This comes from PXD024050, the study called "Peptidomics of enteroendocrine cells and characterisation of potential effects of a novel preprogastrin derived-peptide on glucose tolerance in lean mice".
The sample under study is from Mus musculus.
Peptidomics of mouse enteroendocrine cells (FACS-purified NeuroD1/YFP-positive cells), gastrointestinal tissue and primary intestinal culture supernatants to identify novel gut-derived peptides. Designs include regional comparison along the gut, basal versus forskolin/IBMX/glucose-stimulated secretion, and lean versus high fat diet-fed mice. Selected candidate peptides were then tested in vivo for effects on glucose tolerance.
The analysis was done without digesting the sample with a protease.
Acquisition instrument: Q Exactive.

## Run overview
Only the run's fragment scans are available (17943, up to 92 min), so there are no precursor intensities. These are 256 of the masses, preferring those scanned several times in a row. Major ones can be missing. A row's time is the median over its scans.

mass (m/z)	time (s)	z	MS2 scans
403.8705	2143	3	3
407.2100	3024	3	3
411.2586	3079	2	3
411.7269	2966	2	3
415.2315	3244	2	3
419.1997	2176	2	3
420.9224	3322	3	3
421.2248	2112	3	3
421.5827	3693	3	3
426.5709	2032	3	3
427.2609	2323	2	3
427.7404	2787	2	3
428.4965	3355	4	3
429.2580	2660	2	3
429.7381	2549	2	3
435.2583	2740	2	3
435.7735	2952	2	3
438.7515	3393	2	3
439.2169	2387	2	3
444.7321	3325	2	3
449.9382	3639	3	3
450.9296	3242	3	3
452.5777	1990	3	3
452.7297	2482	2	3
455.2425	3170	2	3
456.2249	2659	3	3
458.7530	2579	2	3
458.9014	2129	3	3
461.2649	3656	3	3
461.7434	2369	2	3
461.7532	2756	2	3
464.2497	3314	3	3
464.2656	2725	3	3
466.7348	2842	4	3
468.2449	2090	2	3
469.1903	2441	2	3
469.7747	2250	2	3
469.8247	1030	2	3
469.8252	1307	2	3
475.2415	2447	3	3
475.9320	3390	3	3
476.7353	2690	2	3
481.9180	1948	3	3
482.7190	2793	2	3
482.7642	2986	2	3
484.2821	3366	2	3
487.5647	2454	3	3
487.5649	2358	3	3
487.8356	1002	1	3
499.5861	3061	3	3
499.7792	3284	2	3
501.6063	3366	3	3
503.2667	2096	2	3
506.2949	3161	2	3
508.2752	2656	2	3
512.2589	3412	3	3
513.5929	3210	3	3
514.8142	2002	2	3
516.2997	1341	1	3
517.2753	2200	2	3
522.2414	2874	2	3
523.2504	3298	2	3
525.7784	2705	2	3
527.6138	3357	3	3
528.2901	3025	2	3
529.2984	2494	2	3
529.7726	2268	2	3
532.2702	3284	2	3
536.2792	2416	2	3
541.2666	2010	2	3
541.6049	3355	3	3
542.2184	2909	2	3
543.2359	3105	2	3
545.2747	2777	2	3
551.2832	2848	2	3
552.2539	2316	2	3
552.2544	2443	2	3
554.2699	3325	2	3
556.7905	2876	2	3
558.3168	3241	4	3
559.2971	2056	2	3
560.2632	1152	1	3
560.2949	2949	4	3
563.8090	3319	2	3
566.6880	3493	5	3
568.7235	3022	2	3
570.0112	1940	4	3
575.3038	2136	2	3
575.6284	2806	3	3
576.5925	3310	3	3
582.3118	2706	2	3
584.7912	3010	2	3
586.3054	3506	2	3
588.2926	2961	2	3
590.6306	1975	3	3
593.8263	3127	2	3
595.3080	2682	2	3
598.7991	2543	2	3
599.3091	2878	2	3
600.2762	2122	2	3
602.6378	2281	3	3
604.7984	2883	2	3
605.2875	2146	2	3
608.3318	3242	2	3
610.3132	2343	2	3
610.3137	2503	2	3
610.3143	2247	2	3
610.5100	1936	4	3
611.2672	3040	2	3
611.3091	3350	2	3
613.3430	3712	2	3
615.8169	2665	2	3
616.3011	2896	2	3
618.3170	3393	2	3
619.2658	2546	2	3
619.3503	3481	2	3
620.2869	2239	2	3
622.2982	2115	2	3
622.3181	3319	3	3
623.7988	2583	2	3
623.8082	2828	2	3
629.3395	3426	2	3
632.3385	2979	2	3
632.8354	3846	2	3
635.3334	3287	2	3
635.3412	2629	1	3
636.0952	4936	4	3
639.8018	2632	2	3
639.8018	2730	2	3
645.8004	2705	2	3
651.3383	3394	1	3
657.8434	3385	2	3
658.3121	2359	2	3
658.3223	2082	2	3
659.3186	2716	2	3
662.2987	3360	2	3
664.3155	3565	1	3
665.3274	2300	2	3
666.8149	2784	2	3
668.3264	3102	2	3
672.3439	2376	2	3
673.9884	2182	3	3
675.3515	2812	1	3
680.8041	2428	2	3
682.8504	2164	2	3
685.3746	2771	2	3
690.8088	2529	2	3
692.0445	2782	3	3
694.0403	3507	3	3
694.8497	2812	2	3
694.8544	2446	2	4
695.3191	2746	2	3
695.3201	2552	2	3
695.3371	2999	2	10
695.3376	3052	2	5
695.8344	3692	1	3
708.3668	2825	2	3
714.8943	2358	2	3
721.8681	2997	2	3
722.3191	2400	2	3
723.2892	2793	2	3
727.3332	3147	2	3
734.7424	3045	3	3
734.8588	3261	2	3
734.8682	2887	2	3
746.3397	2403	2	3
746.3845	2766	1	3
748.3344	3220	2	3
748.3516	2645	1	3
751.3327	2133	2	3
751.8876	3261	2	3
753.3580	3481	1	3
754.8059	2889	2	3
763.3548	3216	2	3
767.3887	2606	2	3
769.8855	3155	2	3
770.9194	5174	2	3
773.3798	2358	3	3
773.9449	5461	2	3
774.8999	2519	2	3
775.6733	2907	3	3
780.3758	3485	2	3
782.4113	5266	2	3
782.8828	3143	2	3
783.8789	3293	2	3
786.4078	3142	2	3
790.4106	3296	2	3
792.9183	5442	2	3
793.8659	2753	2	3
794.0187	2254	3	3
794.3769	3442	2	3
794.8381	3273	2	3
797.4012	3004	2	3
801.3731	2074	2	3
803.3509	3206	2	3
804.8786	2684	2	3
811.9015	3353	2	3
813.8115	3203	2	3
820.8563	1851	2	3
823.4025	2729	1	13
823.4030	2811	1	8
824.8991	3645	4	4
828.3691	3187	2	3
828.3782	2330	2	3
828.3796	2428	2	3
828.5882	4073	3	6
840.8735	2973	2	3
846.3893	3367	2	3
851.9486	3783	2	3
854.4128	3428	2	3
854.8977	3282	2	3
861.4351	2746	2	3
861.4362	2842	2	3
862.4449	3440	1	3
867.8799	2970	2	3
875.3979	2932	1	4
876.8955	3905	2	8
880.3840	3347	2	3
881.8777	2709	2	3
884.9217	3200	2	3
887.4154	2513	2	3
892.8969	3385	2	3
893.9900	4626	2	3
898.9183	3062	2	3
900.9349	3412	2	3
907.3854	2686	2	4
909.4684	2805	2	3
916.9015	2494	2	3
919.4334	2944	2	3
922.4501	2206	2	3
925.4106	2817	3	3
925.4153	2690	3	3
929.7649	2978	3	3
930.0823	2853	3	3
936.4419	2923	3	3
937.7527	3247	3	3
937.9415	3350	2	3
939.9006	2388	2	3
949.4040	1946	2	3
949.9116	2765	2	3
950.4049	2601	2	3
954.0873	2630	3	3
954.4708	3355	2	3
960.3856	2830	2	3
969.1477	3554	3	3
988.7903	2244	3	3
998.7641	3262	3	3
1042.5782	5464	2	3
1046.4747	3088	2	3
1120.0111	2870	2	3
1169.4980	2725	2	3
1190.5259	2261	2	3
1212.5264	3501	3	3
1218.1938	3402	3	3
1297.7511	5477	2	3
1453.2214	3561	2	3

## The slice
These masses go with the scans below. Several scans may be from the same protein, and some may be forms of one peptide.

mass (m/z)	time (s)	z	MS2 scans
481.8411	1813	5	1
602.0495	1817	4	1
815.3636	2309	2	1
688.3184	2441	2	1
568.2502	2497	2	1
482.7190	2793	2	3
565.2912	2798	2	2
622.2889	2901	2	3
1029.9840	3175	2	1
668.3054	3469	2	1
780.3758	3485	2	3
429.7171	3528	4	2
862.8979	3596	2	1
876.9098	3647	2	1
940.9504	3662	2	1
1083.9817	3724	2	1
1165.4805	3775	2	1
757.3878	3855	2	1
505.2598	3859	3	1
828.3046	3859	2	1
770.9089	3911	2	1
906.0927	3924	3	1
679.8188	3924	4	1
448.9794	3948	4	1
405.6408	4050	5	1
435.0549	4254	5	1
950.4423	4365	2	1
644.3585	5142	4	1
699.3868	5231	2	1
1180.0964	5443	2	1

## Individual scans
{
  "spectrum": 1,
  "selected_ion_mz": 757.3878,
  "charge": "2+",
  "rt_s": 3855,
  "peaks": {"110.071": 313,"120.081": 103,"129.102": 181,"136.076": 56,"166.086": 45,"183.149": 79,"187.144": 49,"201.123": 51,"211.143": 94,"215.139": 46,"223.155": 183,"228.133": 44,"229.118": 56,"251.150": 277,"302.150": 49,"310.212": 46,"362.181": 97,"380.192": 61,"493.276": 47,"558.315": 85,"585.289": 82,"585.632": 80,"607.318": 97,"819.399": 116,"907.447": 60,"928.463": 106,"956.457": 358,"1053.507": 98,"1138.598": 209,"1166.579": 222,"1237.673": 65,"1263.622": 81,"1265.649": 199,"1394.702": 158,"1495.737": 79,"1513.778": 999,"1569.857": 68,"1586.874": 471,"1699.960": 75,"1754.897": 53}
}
Peptide call: HLEINPDHPIVET
P(correct): 0.99
Other contenders: none
Source protein: Heat shock protein HSP 90-beta (Hsp90ab1, P11499)
Explained peaks: H immonium 110.071, internal PI-CO 183.149, internal VE-CO 201.123, internal PI 211.143, a2+ 223.155, internal IN 228.133, internal VE 229.118, b2+ 251.150, internal PIV 310.212, b3-H2O+ 362.181, b3+ 380.192, b4+ 493.276, y5+ 558.315, b5+ 607.318, b7+ 819.399, y8+ 907.447, a8+ 928.463, b8+ 956.457, b9+ 1053.507, a11+ 1237.673, y11+ 1263.622, b11+ 1265.649, b12+ 1394.702

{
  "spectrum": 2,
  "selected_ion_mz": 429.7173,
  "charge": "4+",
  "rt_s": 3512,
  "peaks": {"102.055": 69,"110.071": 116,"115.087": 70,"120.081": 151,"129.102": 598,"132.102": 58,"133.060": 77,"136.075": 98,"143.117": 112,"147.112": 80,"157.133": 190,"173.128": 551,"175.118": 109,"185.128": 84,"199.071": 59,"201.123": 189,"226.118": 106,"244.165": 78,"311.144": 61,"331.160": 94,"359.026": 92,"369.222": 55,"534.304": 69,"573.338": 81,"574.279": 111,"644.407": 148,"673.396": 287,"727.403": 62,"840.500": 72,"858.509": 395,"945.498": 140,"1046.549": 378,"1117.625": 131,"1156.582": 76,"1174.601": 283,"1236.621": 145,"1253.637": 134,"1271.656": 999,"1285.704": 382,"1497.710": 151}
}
Peptide call: SLEDPQTHSNRIYR
P(correct): 0.90
Other contenders: none
Source protein: Heat shock protein HSP 90-beta (Hsp90ab1, P11499)
Explained peaks: E immonium 102.055, H immonium 110.071, Y immonium 136.075, a2+ 173.128, y1+ 175.118, b2+ 201.123, internal PQ 226.118, y7+ 945.498, y8+ 1046.549, y9+ 1174.601, y10-H2O+ 1253.637, y10+ 1271.656, y12-H2O+ 1497.710

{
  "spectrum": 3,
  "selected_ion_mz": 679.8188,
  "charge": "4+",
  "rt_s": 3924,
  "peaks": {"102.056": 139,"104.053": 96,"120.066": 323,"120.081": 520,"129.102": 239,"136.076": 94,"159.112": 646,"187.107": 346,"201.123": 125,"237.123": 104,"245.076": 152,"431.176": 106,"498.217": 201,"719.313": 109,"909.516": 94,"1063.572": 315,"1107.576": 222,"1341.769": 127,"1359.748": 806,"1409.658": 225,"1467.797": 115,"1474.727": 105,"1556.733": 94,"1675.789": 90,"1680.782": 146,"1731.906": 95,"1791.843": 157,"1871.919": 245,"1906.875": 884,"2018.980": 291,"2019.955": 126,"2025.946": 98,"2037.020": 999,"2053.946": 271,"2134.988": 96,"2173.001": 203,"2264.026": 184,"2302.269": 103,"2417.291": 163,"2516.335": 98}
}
Peptide call: SVEDLPEGVDPSRKEEHLSTEDFT
P(correct): 0.60
Other contenders: another sequence or form 0.40
Source protein: Villin-1 (Vil1, Q62468), if the peptide is right
Explained peaks: y1-H2O+ 102.056, y1+ 120.066, F immonium 120.081, a2+ 159.112, b2+ 187.107, b4+ 431.176, internal PEGVD 498.217, y14+ 1675.789, y19+ 2173.001

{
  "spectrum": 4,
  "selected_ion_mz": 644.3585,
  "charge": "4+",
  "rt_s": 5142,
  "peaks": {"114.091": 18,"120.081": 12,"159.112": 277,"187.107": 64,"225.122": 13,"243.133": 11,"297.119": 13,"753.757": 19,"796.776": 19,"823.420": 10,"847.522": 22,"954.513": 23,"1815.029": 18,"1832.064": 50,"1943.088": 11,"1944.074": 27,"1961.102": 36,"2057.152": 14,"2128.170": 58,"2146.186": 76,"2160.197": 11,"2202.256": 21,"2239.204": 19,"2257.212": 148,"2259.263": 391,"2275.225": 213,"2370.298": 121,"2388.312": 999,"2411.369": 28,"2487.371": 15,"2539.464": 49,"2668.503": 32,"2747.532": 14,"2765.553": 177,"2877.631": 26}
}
Peptide call: SVEGQLEFRALLFIPRRAPFDL
P(correct): 0.90
Other contenders: none
Source protein: Heat shock protein HSP 90-beta (Hsp90ab1, P11499)
Explained peaks: y1-H2O+ 114.091, F immonium 120.081, a2+ 159.112, b2+ 187.107, internal LE-H2O 225.122, internal LE 243.133, y19+++ 753.757, y20+++ 796.776, y8-NH3+ 954.513, y15-NH3+ 1815.029, y15+ 1832.064, y16-H2O+ 1943.088, y16-NH3+ 1944.074, y16+ 1961.102, y17-NH3+ 2057.152, y18+ 2202.256, y19+ 2259.263, y20-H2O+ 2370.298, y20+ 2388.312, y21+ 2487.371

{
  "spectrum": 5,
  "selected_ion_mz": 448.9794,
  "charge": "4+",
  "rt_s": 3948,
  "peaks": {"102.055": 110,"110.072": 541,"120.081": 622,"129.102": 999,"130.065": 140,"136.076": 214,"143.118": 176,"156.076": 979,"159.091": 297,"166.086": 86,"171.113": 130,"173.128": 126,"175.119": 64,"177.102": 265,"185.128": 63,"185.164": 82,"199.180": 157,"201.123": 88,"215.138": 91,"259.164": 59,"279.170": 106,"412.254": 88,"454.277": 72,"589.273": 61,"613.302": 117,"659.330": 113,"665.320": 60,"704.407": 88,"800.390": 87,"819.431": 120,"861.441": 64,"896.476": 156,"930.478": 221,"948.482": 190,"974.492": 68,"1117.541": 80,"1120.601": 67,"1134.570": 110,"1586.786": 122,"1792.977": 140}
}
Peptide call: KSLTNDWEDHLAVKH
P(correct): 0.90
Other contenders: none
Source protein: Heat shock protein HSP 90-beta (Hsp90ab1, P11499)
Explained peaks: E immonium 102.055, H immonium 110.072, y1+ 156.076, W immonium 159.091, b4-H2O+ 412.254, y4+ 454.277, b6+ 659.330, y6+ 704.407, y7+ 819.431, y8-H2O+ 930.478, y8+ 948.482, y9-NH3+ 1117.541, y9+ 1134.570

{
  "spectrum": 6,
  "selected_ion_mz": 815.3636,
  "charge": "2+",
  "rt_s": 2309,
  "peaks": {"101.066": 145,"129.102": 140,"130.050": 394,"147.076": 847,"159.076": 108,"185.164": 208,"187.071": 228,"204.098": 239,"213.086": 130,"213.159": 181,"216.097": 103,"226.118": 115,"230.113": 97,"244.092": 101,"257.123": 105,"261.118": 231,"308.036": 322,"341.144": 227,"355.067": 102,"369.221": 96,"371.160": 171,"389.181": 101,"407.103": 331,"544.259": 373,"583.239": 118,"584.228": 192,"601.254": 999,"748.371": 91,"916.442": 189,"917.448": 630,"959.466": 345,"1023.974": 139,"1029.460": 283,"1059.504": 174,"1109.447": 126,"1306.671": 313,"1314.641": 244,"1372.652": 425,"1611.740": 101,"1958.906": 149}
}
Peptide call: LVAGEMGQNEPDQGGQ
P(correct): 0.90
Other contenders: none
Source protein: 3-hydroxyacyl-CoA dehydrogenase type-2 (Hsd17b10, O08756)
Explained peaks: y1-NH3+ 130.050, y1+ 147.076, a2+ 185.164, y2-NH3+ 187.071, y2+ 204.098, internal PD 213.086, b2+ 213.159, y3-NH3+ 244.092, y3+ 261.118, internal NEP 341.144, y6-H2O+ 583.239, y6-NH3+ 584.228, y6+ 601.254, b10+ 1029.460

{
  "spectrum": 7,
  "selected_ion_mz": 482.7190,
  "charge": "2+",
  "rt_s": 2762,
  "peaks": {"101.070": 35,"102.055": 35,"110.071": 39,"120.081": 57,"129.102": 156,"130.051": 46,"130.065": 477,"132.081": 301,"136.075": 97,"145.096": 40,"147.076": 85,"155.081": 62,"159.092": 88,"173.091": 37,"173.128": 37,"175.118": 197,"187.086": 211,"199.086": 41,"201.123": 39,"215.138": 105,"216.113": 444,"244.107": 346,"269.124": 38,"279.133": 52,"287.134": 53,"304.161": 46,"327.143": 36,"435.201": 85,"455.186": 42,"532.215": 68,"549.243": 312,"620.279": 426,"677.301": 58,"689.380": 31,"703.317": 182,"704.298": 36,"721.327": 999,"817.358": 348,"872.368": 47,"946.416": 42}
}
Peptide call: GWTANMER
P(correct): 0.99
Other contenders: none
Source protein: Heat shock protein HSP 90-beta (Hsp90ab1, P11499) (or a close relative)
Explained peaks: E immonium 102.055, internal TA-CO 145.096, internal TA-H2O 155.081, W immonium 159.092, internal TA 173.091, y1+ 175.118, a2+ 216.113, b2+ 244.107, y2-NH3+ 287.134, y2+ 304.161, b3-H2O+ 327.143, y3+ 435.201, y4-NH3+ 532.215, y4+ 549.243, y5+ 620.279, y6-H2O+ 703.317, y6-NH3+ 704.298, y6+ 721.327

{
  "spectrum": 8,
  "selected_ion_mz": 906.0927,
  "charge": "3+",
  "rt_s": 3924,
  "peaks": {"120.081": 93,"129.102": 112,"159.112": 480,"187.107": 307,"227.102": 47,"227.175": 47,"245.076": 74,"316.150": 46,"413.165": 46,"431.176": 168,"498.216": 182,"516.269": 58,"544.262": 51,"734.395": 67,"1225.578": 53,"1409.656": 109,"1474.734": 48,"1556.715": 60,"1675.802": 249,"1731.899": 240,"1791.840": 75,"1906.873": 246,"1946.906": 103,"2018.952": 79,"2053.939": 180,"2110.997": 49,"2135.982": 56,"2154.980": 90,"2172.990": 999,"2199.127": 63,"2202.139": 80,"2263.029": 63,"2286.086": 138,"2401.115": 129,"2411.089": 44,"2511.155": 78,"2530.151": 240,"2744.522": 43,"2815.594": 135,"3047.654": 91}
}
Peptide call: SVEDLPEGVDPSRKEEHLSTEDFT
P(correct): 0.90
Other contenders: none
Source protein: Villin-1 (Vil1, Q62468)
Explained peaks: F immonium 120.081, a2+ 159.112, b2+ 187.107, internal PE 227.102, internal ED 245.076, b3+ 316.150, b4-H2O+ 413.165, b4+ 431.176, internal PEGVD 498.216, a5+ 516.269, b5+ 544.262, y14+ 1675.802, y17+ 1946.906, y19-H2O+ 2154.980, y19+ 2172.990, y20+ 2286.086, y21+ 2401.115, y22+ 2530.151

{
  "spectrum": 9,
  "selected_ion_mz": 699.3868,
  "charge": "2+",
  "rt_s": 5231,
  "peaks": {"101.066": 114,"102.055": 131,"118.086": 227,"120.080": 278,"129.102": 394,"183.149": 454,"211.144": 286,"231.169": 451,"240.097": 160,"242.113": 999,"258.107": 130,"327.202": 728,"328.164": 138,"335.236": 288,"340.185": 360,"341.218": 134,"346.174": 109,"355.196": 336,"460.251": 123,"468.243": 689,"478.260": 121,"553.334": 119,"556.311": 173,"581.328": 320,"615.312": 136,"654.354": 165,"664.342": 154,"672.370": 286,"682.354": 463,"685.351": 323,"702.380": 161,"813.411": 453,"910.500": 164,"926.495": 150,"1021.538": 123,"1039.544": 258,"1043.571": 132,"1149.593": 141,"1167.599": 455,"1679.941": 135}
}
Peptide call: SGPLPTFPLEQLV
P(correct): 0.99
Other contenders: none
Source protein: Villin-1 (Vil1, Q62468)
Explained peaks: E immonium 102.055, y1+ 118.086, F immonium 120.080, y2+ 231.169, b3+ 242.113, a4+ 327.202, internal PTF-H2O 328.164, internal PLE 340.185, y3-H2O+ 341.218, internal PTF 346.174, b4+ 355.196, internal PLEQ 468.243, internal PLPTF 556.311, internal PLEQL 581.328, b7-H2O+ 682.354, internal PTFPLE 685.351, b9+ 910.500, b10-H2O+ 1021.538, b10+ 1039.544, y9+ 1043.571, b11-H2O+ 1149.593, b11+ 1167.599

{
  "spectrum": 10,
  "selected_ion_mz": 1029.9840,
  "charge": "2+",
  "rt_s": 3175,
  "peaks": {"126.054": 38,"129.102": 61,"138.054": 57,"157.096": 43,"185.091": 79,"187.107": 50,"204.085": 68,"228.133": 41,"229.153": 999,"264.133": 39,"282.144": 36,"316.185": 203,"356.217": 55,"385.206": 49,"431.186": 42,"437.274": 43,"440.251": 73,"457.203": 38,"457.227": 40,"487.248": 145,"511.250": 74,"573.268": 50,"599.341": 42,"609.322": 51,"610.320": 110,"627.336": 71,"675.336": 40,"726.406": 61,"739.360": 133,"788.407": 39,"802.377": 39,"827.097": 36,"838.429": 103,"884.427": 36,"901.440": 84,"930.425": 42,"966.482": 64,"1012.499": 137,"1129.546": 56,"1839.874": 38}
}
Peptide call: QYPPSTQVEVQNDGAESPI
P(correct): 0.90
Other contenders: none
Source protein: Villin-1 (Vil1, Q62468)
Explained peaks: internal PS-CO 157.096, internal PS 185.091, internal QV 228.133, y2+ 229.153, a2+ 264.133, internal PPS 282.144, y3+ 316.185, internal VQND 457.203, internal PPSTQ 511.250, b5+ 573.268, internal PPSTQV 610.320, b7+ 802.377, b8-NH3+ 884.427, b8+ 901.440, y9+ 930.425, b10+ 1129.546

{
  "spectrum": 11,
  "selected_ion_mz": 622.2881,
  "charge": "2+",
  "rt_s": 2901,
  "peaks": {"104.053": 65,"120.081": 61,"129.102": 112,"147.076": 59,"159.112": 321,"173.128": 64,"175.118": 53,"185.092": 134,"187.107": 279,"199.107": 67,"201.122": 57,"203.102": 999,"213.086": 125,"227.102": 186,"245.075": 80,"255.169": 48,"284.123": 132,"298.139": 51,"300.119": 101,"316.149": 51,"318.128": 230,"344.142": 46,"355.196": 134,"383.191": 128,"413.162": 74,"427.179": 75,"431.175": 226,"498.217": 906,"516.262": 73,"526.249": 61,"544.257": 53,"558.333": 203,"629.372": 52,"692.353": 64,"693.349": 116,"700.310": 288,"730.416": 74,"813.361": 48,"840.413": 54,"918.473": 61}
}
Compared with scan 8, the neutral mass is about 1472.69 Da lighter. Shared peaks include that scan's b2+, b3+, b4+ and b5+. Moved by the same mass: scan 8's y14+ to 203.102 (y2+ here), y19+ to 700.310 (y7+ here).
Peptide call: SVEDLPEGVDPS
P(correct): 0.99
Other contenders: none
Source protein: Villin-1 (Vil1, Q62468)
Explained peaks: a2+ 159.112, y2-H2O+ 185.092, b2+ 187.107, internal PE-CO 199.107, y2+ 203.102, internal DP 213.086, internal PE 227.102, internal ED 245.075, internal PEG 284.123, b3-H2O+ 298.139, y3-H2O+ 300.119, b3+ 316.149, y3+ 318.128, internal VED 344.142, internal PEGV 383.191, b4-H2O+ 413.162, b4+ 431.175, internal PEGVD 498.217, a5+ 516.262, b5-H2O+ 526.249, b5+ 544.257, y7+ 700.310

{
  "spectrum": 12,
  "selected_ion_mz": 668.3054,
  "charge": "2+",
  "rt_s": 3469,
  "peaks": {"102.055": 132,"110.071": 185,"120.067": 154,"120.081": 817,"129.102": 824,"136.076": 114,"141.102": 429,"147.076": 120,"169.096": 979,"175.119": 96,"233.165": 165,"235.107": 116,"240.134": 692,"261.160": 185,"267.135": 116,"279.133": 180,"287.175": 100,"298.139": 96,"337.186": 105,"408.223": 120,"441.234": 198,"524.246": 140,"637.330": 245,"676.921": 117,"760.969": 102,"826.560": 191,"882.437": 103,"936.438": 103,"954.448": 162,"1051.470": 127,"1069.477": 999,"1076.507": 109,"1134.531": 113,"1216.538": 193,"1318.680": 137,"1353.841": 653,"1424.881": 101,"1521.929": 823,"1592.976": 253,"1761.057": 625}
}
Peptide call: KEEHLSTEDFT
P(correct): 0.95
Other contenders: none
Source protein: Villin-1 (Vil1, Q62468)
Explained peaks: y1-H2O+ 102.055, H immonium 110.071, y1+ 120.067, F immonium 120.081, b2-H2O+ 240.134, y2+ 267.135, b4+ 524.246, b5+ 637.330, b8-H2O+ 936.438, b8+ 954.448, b9-H2O+ 1051.470, b9+ 1069.477, b10+ 1216.538

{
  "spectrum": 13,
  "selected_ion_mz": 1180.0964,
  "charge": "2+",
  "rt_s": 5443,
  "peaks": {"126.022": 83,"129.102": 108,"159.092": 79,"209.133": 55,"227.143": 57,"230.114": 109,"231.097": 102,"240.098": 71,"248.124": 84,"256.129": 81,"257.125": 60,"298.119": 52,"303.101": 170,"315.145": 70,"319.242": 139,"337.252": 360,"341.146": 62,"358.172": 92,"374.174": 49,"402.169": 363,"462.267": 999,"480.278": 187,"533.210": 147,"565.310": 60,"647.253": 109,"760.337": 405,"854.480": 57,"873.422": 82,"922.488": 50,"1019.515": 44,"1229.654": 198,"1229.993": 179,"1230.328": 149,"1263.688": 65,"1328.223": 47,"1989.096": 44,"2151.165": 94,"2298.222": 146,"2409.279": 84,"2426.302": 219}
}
Peptide call: (ac)-MEVMNLIEQPIKVTEWQQT
P(correct): 0.90
Other contenders: none
Source protein: Junction plakoglobin (Jup, Q02257)
Explained peaks: W immonium 159.092, y2-H2O+ 230.114, y2-NH3+ 231.097, y2+ 248.124, b2+ 303.101, y3-H2O+ 358.172, a3+ 374.174, b3+ 402.169, b4+ 533.210, b5+ 647.253, b6+ 760.337, b7+ 873.422, y8+ 1019.515, y10+ 1229.654

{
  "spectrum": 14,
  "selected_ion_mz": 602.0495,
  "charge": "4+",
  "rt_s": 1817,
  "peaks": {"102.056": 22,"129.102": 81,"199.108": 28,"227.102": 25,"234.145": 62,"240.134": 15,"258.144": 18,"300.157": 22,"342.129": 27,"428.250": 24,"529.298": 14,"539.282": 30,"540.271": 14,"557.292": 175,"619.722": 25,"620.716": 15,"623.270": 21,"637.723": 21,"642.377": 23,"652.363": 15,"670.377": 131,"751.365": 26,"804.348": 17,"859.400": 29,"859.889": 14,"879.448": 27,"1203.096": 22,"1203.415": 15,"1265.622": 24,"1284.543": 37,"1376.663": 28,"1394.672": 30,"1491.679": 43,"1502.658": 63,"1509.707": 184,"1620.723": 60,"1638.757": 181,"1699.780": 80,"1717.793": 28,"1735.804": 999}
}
Peptide call: KEGLELPEDEEEKKKMEESK
P(correct): 0.99
Other contenders: none
Source protein: Heat shock protein HSP 90-beta (Hsp90ab1, P11499)
Explained peaks: E immonium 102.056, y1-H2O+ 129.102, internal PE-CO 199.108, internal PE 227.102, y2+ 234.145, b2-H2O+ 240.134, b2+ 258.144, internal EGL 300.157, internal PED 342.129, b4+ 428.250, a5+ 529.298, b5-H2O+ 539.282, b5-NH3+ 540.271, b5+ 557.292, y5+ 623.270, a6+ 642.377, b6-H2O+ 652.363, b6+ 670.377, y6+ 751.365, y14-H2O++ 859.400, y14-NH3++ 859.889, precursor++ 1203.096, y11-H2O+ 1376.663, y11+ 1394.672, y12+ 1509.707, y13+ 1638.757, y14-H2O+ 1717.793, y14+ 1735.804

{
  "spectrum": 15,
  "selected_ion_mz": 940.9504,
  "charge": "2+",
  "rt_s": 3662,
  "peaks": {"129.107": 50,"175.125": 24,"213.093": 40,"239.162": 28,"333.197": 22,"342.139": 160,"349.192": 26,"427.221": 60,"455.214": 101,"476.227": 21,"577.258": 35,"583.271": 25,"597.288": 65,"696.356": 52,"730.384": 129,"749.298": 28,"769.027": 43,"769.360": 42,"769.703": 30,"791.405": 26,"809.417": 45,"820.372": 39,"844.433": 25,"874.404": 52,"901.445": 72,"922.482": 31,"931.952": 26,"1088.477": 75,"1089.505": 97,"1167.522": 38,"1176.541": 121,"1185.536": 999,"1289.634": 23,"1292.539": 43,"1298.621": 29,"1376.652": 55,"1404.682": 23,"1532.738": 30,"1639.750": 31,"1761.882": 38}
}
Peptide call: AAVPDEIPPLEGDEDASR
P(correct): 0.90
Other contenders: none
Source protein: Heat shock protein HSP 90-beta (Hsp90ab1, P11499)
Explained peaks: internal PDEI 455.214, y5+ 577.258, b6+ 583.271, b7+ 696.356, y7+ 749.298, y15++ 820.372, precursor-H2O++ 931.952, y10+ 1088.477, y11-H2O+ 1167.522, y11+ 1185.536, y12+ 1298.621, y15+ 1639.750

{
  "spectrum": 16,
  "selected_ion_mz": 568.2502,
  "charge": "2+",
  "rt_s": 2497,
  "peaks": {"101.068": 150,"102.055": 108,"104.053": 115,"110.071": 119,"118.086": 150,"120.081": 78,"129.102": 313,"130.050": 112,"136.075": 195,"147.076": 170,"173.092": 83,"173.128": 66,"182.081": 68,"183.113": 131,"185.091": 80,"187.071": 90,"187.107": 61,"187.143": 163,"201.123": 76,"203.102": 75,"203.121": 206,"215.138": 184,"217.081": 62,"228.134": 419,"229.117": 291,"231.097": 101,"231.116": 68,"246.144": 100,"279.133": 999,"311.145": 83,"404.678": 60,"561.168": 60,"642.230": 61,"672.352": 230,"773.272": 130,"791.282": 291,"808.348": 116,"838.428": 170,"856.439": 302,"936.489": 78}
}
Peptide call: MVDDGSGEVQV
P(correct): 0.90
Other contenders: none
Source protein: Villin-1 (Vil1, Q62468)
Explained peaks: E immonium 102.055, M immonium 104.053, y1+ 118.086, a2+ 203.121, y2-H2O+ 228.134, y2-NH3+ 229.117, b2+ 231.116, y2+ 246.144, b8-H2O+ 773.272, b8+ 791.282

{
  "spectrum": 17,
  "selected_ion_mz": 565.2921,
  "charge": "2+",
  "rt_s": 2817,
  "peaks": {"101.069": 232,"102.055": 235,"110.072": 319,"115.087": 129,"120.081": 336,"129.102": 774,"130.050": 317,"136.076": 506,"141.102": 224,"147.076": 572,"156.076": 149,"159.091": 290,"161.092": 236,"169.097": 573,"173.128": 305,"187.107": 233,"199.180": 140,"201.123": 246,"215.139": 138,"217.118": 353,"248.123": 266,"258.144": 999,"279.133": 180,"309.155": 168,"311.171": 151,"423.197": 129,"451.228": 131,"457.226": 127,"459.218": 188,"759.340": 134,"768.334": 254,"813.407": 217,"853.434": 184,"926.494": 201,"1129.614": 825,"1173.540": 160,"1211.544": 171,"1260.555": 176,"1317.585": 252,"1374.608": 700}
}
Peptide call: AAISDSVVEPAA
P(correct): 0.60
Other contenders: another sequence or form 0.40
Source protein: Villin-1 (Vil1, Q62468), if the peptide is right
Explained peaks: E immonium 102.055, a2+ 115.087, y2+ 161.092, y3+ 258.144

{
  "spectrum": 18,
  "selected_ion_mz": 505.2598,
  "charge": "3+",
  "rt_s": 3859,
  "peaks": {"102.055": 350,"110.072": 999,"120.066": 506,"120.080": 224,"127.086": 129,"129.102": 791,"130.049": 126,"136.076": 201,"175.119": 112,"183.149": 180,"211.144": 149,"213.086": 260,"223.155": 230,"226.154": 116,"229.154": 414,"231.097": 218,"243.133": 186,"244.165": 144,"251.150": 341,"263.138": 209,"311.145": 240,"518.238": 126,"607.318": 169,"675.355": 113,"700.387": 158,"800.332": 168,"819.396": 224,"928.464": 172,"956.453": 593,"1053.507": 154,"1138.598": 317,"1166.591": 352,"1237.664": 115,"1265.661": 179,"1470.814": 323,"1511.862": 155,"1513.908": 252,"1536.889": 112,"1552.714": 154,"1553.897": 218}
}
The same neutral mass as scan 1, at another charge and at about the same time. Shared peaks include scan 1's b2+, b5+, b7+, b8+, b9+ and b11+.
Peptide call: HLEINPDHPIVET
P(correct): 0.99
Other contenders: none
Source protein: Heat shock protein HSP 90-beta (Hsp90ab1, P11499)
Explained peaks: y1-H2O+ 102.055, H immonium 110.072, y1+ 120.066, internal PI-CO 183.149, internal PI 211.144, internal PD 213.086, a2+ 223.155, y2-H2O+ 231.097, internal LE 243.133, b2+ 251.150, b5+ 607.318, b7+ 819.396, a8+ 928.464, b8+ 956.453, b9+ 1053.507, a10+ 1138.598, b10+ 1166.591, a11+ 1237.664, b11+ 1265.661

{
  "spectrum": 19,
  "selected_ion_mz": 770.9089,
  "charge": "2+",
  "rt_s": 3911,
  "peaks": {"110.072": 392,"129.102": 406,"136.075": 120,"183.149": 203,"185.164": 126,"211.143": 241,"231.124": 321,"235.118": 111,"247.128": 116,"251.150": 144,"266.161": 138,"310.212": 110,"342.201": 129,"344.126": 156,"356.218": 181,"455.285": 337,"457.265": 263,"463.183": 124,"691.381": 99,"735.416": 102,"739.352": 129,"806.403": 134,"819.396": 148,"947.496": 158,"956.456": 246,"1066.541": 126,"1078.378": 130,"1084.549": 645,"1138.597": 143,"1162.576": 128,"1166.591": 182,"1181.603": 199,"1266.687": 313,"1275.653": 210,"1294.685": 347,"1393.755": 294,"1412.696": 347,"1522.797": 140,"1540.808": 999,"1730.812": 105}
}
Peptide call: KHLEINPDHPIVE
P(correct): 0.99
Other contenders: none
Source protein: Heat shock protein HSP 90-beta (Hsp90ab1, P11499)
Explained peaks: H immonium 110.072, internal PI-CO 183.149, internal PI 211.143, internal HP 235.118, y2+ 247.128, internal HL 251.150, b2+ 266.161, internal PIV 310.212, y3-H2O+ 342.201, internal LEI 356.218, y4+ 457.265, b6+ 735.416, y7+ 806.403, b8+ 947.496, b9-H2O+ 1066.541, b9+ 1084.549, y10+ 1162.576, b10+ 1181.603, a11+ 1266.687, y11+ 1275.653, b11+ 1294.685, b12+ 1393.755, precursor+ 1540.808

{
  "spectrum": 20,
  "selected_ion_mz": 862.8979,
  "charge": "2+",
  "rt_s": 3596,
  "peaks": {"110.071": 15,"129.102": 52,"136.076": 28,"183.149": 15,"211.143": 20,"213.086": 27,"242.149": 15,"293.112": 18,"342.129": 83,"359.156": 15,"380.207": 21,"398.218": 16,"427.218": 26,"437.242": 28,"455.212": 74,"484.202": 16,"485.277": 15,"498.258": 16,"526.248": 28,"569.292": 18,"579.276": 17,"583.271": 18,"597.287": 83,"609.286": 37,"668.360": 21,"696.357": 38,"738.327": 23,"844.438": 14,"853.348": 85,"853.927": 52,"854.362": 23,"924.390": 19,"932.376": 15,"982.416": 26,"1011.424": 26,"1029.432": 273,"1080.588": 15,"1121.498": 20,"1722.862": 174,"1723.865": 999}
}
Against scan 15, the neutral mass is about 156.10 Da lighter. Recurring here: that scan's b6+ and b7+. Shifted by that mass: that scan's y10+ to 932.376 (y9+ here), y11+ to 1029.432 (y10+ here).
Peptide call: AAVPDEIPPLEGDEDAS
P(correct): 0.90
Other contenders: none
Source protein: Heat shock protein HSP 90-beta (Hsp90ab1, P11499)
Explained peaks: b3+ 242.149, b6+ 583.271, a7+ 668.360, b7+ 696.357, y9+ 932.376, y10-H2O+ 1011.424, y10+ 1029.432

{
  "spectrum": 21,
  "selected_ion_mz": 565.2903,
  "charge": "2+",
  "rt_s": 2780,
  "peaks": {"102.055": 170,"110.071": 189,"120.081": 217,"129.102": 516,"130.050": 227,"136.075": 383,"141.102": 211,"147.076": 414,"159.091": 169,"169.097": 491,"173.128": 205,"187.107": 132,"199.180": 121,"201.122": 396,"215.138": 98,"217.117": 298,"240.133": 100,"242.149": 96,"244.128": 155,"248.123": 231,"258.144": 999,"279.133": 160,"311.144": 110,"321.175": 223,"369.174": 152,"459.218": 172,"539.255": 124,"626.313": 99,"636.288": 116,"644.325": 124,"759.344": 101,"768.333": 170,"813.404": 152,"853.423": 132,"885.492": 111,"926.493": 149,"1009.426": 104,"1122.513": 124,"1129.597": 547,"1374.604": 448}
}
Peptide call: AAISDSVVEPAA
P(correct): 0.60
Other contenders: another sequence or form 0.40
Source protein: Villin-1 (Vil1, Q62468), if the peptide is right
Explained peaks: E immonium 102.055, y3-H2O+ 240.133, y3+ 258.144, y4-H2O+ 369.174, b7-H2O+ 626.313, b7+ 644.325

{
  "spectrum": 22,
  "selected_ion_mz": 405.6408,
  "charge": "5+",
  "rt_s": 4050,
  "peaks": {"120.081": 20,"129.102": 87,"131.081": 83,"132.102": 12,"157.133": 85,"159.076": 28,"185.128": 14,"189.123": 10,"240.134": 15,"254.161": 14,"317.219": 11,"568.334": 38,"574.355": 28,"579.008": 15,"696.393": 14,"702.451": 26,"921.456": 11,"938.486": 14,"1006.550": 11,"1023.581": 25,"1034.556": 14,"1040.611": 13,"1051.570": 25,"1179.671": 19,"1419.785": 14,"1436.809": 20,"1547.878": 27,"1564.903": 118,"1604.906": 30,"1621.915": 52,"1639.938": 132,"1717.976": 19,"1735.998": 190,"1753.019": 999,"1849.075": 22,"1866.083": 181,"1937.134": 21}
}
Peptide call: SALPRWKQQNIKKEKGL
P(correct): 0.99
Other contenders: none
Source protein: Villin-1 (Vil1, Q62468)
Explained peaks: a2+ 131.081, y1+ 132.102, internal AL-CO 157.133, b2+ 159.076, internal AL 185.128, y2+ 189.123, internal PR 254.161, y3+ 317.219, internal PRWK 568.334, y5+ 574.355, internal PRWKQ 696.393, y6+ 702.451, y9-NH3+ 1040.611, y14-NH3+ 1735.998, y14+ 1753.019, y15-NH3+ 1849.075, y15+ 1866.083, y16+ 1937.134

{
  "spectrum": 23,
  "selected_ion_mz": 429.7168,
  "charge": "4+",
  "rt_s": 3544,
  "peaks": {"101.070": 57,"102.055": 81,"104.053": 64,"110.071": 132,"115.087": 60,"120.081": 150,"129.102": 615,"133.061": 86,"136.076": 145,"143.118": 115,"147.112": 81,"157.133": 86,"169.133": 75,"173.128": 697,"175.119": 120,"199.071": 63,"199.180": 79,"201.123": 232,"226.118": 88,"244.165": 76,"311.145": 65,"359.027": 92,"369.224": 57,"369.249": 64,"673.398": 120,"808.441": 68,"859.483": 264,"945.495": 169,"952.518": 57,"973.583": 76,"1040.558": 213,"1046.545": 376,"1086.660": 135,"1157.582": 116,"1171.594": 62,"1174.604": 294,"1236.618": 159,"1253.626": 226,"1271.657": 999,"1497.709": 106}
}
Same precursor as scan 2. Shared peaks include that scan's b2+, y1+, y7+, y8+, y9+ and y10+.
Peptide call: SLEDPQTHSNRIYR
P(correct): 0.99
Other contenders: none
Source protein: Heat shock protein HSP 90-beta (Hsp90ab1, P11499)
Explained peaks: Q immonium 101.070, E immonium 102.055, H immonium 110.071, Y immonium 136.076, a2+ 173.128, y1+ 175.119, b2+ 201.123, internal PQ 226.118, y6+ 808.441, y7+ 945.495, y8+ 1046.545, y9-NH3+ 1157.582, y9+ 1174.604, y10+ 1271.657, y12-H2O+ 1497.709

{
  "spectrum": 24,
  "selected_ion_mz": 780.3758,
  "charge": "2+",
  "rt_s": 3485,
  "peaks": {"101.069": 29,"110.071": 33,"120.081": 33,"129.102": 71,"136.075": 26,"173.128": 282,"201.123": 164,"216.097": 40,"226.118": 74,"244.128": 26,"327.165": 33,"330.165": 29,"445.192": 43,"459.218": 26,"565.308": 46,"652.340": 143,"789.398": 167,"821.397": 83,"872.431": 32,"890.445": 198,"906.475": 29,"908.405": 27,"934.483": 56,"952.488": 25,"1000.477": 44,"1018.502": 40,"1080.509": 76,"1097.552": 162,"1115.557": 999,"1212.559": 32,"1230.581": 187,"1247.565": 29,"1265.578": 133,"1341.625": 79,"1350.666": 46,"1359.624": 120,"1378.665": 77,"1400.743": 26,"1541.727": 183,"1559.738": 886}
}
Relative to scan 23, this peptide measures about 156.10 Da lighter. Shared peaks include that scan's b2+. Shifted by that mass: scan 23's y6+ to 652.340 (y5+ here), y7+ to 789.398 (y6+ here), y8+ to 890.445 (y7+ here), y9+ to 1018.502 (y8+ here), y10+ to 1115.557 (y9+ here).
Peptide call: SLEDPQTHSNRIY
P(correct): 0.99
Other contenders: none
Source protein: Heat shock protein HSP 90-beta (Hsp90ab1, P11499)
Explained peaks: H immonium 110.071, Y immonium 136.075, a2+ 173.128, b2+ 201.123, internal PQ 226.118, internal PQT 327.165, b3+ 330.165, b4+ 445.192, y4+ 565.308, y5+ 652.340, y6+ 789.398, y7-H2O+ 872.431, y7+ 890.445, b8+ 908.405, y8+ 1018.502, y9-H2O+ 1097.552, y9+ 1115.557, y10+ 1230.581, b11-H2O+ 1247.565, b11+ 1265.578, y11-H2O+ 1341.625, a12+ 1350.666, y11+ 1359.624, b12+ 1378.665, precursor+ 1559.738

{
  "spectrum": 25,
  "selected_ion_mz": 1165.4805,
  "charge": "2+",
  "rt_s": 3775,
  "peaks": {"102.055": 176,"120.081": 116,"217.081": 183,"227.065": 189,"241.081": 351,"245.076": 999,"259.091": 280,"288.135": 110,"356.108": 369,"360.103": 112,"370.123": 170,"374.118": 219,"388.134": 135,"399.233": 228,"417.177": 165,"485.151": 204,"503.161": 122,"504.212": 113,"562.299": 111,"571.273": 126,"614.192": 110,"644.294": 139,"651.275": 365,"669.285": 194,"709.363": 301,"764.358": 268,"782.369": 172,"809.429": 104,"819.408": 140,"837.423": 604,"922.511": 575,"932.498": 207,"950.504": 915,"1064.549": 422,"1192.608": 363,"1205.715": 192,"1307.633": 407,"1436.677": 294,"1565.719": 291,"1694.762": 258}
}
Peptide call: ELRYFQINQDEEEEEDED
P(correct): 0.99
Other contenders: none
Source protein: Large ribosomal subunit protein eL22 (Rpl22, P67984)
Explained peaks: a1+ 102.055, F immonium 120.081, internal EE-H2O 241.081, y2-H2O+ 245.076, internal EE 259.091, internal DEE-H2O 356.108, y3-H2O+ 360.103, internal EEE-H2O 370.123, internal DEE 374.118, internal EEE 388.134, b3+ 399.233, internal DEEE 503.161, b4+ 562.299, b5+ 709.363, a6+ 809.429, b6-H2O+ 819.408, b6+ 837.423, a7+ 922.511, b7-H2O+ 932.498, b7+ 950.504, b8+ 1064.549, b9+ 1192.608, b10+ 1307.633, b11+ 1436.677, b12+ 1565.719, b13+ 1694.762

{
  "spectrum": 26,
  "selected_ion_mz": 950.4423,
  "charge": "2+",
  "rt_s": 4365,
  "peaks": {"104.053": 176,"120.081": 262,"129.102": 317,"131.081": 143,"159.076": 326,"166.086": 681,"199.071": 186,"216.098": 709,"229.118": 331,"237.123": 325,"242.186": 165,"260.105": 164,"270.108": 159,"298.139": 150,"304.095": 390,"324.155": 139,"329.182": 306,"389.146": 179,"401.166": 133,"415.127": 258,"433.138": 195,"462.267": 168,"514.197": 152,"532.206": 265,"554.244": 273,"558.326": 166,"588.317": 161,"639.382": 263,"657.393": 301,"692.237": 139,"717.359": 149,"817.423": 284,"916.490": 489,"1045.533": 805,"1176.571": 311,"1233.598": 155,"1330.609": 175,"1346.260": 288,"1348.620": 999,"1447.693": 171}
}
Peptide call: SQLKTVC(cam)VEMGDVESAF
P(correct): 0.99
Other contenders: none
Source protein: 4-trimethylaminobutyraldehyde dehydrogenase (Aldh9a1, Q9JLJ2)
Explained peaks: M immonium 104.053, F immonium 120.081, internal SA-CO 131.081, internal SA 159.076, y1+ 166.086, b2-NH3+ 199.071, b2+ 216.098, internal VE 229.118, y2+ 237.123, internal LK 242.186, internal VC(cam) 260.105, internal MGD 304.095, y3+ 324.155, b3+ 329.182, internal C(cam)VE 389.146, internal GDVE 401.166, internal EMGD 433.138, b5+ 558.326, b6-H2O+ 639.382, b6+ 657.393, b7+ 817.423, b8+ 916.490, b9+ 1045.533, b10+ 1176.571, b11+ 1233.598, b12-H2O+ 1330.609, b12+ 1348.620, b13+ 1447.693

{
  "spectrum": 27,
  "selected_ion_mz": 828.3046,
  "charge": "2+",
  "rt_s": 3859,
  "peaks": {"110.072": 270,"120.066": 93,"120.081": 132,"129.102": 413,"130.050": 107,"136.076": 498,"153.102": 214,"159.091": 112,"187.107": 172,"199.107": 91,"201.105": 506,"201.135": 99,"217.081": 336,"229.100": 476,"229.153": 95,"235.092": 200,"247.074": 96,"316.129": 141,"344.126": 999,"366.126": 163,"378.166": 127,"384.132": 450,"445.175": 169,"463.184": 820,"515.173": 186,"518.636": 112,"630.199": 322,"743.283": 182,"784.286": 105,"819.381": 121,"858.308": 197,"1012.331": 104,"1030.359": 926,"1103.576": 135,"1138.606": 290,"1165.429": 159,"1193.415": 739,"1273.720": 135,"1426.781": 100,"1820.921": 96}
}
Peptide call: DMHMDLDGDYPMDT
P(correct): 0.99
Other contenders: none
Source protein: Junction plakoglobin (Jup, Q02257)
Explained peaks: H immonium 110.072, y1+ 120.066, Y immonium 136.076, internal PM-CO 201.105, y2-H2O+ 217.081, internal PM 229.100, y2+ 235.092, b2+ 247.074, internal PMD 344.126, b3+ 384.132, y4-H2O+ 445.175, y4+ 463.184, b4+ 515.173, b5+ 630.199, b6+ 743.283, b7+ 858.308, b9+ 1030.359, a10+ 1165.429, b10+ 1193.415

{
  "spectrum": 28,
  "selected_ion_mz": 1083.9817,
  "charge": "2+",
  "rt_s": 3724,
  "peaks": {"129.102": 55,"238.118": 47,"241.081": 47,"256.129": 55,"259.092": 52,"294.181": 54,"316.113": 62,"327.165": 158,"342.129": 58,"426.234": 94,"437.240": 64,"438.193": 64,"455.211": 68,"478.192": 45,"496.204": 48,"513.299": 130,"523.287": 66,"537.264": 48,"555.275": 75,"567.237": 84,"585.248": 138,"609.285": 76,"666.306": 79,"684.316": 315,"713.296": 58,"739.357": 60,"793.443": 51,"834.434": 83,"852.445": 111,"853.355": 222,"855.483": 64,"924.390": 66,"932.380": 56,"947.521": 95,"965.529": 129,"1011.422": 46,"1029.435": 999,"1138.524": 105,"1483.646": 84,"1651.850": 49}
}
Against scan 20, the neutral mass is about 442.17 Da heavier. The peaks in common include that scan's y9+ and y10+. Moved by the same mass: scan 20's b3+ to 684.316 (b7+ here), b7+ to 1138.524 (b11+ here).
Peptide call: EEPSAAVPDEIPPLEGDEDAS
P(correct): 0.90
Other contenders: none
Source protein: Heat shock protein HSP 90-beta (Hsp90ab1, P11499)
Explained peaks: internal PSA-H2O 238.118, b2-H2O+ 241.081, internal PSA 256.129, b2+ 259.092, internal EDA 316.113, internal PSAA 327.165, internal PDE 342.129, internal PSAAV 426.234, internal EIPP 437.240, internal PDEI 455.211, b5-H2O+ 496.204, internal PSAAVP 523.287, b6-H2O+ 567.237, b6+ 585.248, internal PPLEGD 609.285, b7-H2O+ 666.306, b7+ 684.316, y9+ 932.380, y10-H2O+ 1011.422, y10+ 1029.435, b11+ 1138.524, y14+ 1483.646

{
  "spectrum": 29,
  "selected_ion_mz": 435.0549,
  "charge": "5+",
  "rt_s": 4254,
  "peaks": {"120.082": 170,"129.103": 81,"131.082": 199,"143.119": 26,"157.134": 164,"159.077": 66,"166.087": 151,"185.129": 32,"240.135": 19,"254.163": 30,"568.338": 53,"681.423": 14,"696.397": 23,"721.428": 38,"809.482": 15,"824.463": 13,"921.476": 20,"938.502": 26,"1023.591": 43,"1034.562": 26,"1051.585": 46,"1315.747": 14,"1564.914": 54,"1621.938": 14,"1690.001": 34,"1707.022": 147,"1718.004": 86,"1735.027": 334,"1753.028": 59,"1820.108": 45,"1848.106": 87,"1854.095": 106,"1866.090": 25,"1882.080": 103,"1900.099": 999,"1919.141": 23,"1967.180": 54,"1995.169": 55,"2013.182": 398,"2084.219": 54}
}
Compared with scan 22, the neutral mass is about 147.07 Da heavier. Recurring here: that scan's b2+. Moved by the same mass: that scan's y5+ to 721.428 (y6+ here), y14+ to 1900.099 (y15+ here), y15+ to 2013.182 (y16+ here), y16+ to 2084.219 (y17+ here).
Peptide call: SALPRWKQQNIKKEKGLF
P(correct): 0.90
Other contenders: none
Source protein: Villin-1 (Vil1, Q62468)
Explained peaks: F immonium 120.082, a2+ 131.082, internal AL-CO 157.134, b2+ 159.077, y1+ 166.087, internal AL 185.129, internal PR 254.163, internal PRWK 568.338, internal PRWKQ 696.397, y6+ 721.428, y11-NH3+ 1315.747, y15-H2O+ 1882.080, y15+ 1900.099, y16-H2O+ 1995.169, y16+ 2013.182, y17+ 2084.219

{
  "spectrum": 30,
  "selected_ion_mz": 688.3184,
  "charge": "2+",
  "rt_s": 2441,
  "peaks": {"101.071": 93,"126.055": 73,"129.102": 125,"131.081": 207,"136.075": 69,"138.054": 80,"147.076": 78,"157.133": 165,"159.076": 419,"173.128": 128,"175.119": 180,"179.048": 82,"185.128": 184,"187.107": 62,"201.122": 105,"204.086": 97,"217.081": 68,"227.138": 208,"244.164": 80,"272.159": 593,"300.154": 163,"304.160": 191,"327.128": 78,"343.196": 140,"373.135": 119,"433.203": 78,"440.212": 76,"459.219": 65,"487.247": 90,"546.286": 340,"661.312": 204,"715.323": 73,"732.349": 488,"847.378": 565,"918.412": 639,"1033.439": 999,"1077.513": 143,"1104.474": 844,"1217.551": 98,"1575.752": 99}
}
Peptide call: SALADADADLEER
P(correct): 0.99
Other contenders: none
Source protein: Charged multivesicular body protein 2a (Chmp2a, Q9DB34)
Explained peaks: a2+ 131.081, internal AL-CO 157.133, b2+ 159.076, y1+ 175.119, internal AL 185.128, a3+ 244.164, b3+ 272.159, internal LAD 300.154, y2+ 304.160, b4+ 343.196, internal ADAD 373.135, y3+ 433.203, b5-H2O+ 440.212, y4+ 546.286, y5+ 661.312, b8+ 715.323, y6+ 732.349, y7+ 847.378, y8+ 918.412, y9+ 1033.439, y10+ 1104.474, y11+ 1217.551

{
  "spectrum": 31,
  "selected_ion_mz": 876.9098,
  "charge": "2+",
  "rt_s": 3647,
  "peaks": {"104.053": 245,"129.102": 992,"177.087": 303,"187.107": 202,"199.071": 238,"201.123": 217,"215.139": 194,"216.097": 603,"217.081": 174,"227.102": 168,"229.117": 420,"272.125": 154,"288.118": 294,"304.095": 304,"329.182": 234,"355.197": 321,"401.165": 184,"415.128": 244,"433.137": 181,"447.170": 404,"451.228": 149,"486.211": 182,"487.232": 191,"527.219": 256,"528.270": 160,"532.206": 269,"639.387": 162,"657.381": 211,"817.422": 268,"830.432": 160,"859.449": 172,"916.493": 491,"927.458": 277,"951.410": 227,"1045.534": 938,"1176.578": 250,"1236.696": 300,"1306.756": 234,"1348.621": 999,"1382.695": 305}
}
Compared with scan 26, this peptide measures about 147.07 Da lighter. Shared peaks include that scan's b2+, b3+, b7+, b8+, b9+, b10+ and b12+. Shifted by that mass: that scan's y3+ to 177.087 (y2+ here).
Peptide call: SQLKTVC(cam)VEMGDVESA
P(correct): 0.99
Other contenders: none
Source protein: 4-trimethylaminobutyraldehyde dehydrogenase (Aldh9a1, Q9JLJ2)
Explained peaks: M immonium 104.053, y2+ 177.087, b2-NH3+ 199.071, internal TV 201.123, b2+ 216.097, internal ES 217.081, internal VE 229.117, internal GDV 272.125, y3-H2O+ 288.118, internal MGD 304.095, b3+ 329.182, internal GDVE 401.165, internal EMGD 433.137, b6-H2O+ 639.387, b7+ 817.422, b8+ 916.493, b9+ 1045.534, b10+ 1176.578, b12+ 1348.621

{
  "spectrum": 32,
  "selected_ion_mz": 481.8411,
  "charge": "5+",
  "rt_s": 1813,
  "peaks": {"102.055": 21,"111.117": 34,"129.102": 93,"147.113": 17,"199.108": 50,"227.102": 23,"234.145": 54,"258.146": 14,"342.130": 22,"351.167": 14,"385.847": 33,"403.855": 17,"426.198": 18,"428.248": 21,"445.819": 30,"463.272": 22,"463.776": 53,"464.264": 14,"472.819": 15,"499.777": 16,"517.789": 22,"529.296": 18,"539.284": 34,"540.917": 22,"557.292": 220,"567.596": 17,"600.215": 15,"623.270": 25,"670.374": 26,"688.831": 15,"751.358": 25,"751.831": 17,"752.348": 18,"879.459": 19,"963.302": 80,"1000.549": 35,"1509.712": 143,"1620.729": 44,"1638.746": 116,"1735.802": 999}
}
The same neutral mass as scan 14, at another charge and at about the same time. Shared peaks include that scan's b5+, b6+, y2+, y5+, y6+, y12+, y13+ and y14+.
Peptide call: KEGLELPEDEEEKKKMEESK
P(correct): 0.99
Other contenders: none
Source protein: Heat shock protein HSP 90-beta (Hsp90ab1, P11499)
Explained peaks: E immonium 102.055, y1-H2O+ 129.102, y1+ 147.113, internal PE-CO 199.108, internal PE 227.102, y2+ 234.145, b2+ 258.146, internal PED 342.130, b4+ 428.248, a5+ 529.296, b5-H2O+ 539.284, b5+ 557.292, internal PEDEE 600.215, y5+ 623.270, b6+ 670.374, y11-H2O++ 688.831, y6+ 751.358, y7+ 879.459, y12+ 1509.712, y13-H2O+ 1620.729, y13+ 1638.746, y14+ 1735.802

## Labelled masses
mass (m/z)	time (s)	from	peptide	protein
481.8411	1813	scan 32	KEGLELPEDEEEKKKMEESK	Hsp90ab1
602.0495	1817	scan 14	KEGLELPEDEEEKKKMEESK	Hsp90ab1
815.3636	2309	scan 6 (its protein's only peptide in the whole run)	LVAGEMGQNEPDQGGQ	Hsd17b10 (rests on one peptide)
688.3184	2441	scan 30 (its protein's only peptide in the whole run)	SALADADADLEER	Chmp2a (rests on one peptide)
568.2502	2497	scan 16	MVDDGSGEVQV	Vil1
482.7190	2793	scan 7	GWTANMER	Hsp90ab1 (or a close relative)
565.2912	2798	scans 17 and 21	AAISDSVVEPAA (uncertain)	Vil1, if the peptide is right
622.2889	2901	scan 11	SVEDLPEGVDPS	Vil1
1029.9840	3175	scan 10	QYPPSTQVEVQNDGAESPI	Vil1
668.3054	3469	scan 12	KEEHLSTEDFT	Vil1
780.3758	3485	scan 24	SLEDPQTHSNRIY	Hsp90ab1
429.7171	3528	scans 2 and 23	SLEDPQTHSNRIYR	Hsp90ab1
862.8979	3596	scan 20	AAVPDEIPPLEGDEDAS	Hsp90ab1
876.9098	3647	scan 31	SQLKTVC(cam)VEMGDVESA	Aldh9a1
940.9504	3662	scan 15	AAVPDEIPPLEGDEDASR	Hsp90ab1
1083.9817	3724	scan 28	EEPSAAVPDEIPPLEGDEDAS	Hsp90ab1
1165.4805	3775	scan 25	ELRYFQINQDEEEEEDED	Rpl22
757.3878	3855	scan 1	HLEINPDHPIVET	Hsp90ab1
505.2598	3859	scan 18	HLEINPDHPIVET	Hsp90ab1
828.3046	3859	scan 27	DMHMDLDGDYPMDT	Jup
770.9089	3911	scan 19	KHLEINPDHPIVE	Hsp90ab1
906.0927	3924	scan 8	SVEDLPEGVDPSRKEEHLSTEDFT	Vil1
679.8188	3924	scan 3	SVEDLPEGVDPSRKEEHLSTEDFT (uncertain)	Vil1, if the peptide is right
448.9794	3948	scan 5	KSLTNDWEDHLAVKH	Hsp90ab1
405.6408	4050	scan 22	SALPRWKQQNIKKEKGL	Vil1
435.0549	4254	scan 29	SALPRWKQQNIKKEKGLF	Vil1
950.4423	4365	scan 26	SQLKTVC(cam)VEMGDVESAF	Aldh9a1
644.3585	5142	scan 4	SVEGQLEFRALLFIPRRAPFDL	Hsp90ab1
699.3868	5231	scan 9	SGPLPTFPLEQLV	Vil1
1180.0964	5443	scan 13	(ac)-MEVMNLIEQPIKVTEWQQT	Jup

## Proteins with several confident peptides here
- Scans 1, 2, 4, 5, 7, 14, 15, 18, 19, 20, 23, 24, 28 and 32: 11 peptides of Heat shock protein HSP 90-beta (Hsp90ab1, P11499). These scans cover residues 306-320, 322-343, 538-557, 597-604, 624-637, 669-682 and 698-719 of its 724 residues. 1 of the peptides could also come from a close relative.
- Scans 8, 9, 10, 11, 12, 16, 22 and 29: 8 peptides of Villin-1 (Vil1, Q62468). These scans cover residues 323-341, 392-402, 761-773, 776-799 and 810-827 of its 827 residues. Scans 3, 17 and 21 may belong here too.
- Scans 13 and 27: 2 peptides of Junction plakoglobin (Jup, Q02257). These scans cover residues 1-19 and 715-728 of its 745 residues.
- Scans 26 and 31: 2 peptides of 4-trimethylaminobutyraldehyde dehydrogenase (Aldh9a1, Q9JLJ2). These scans cover residues 478-494 of its 494 residues.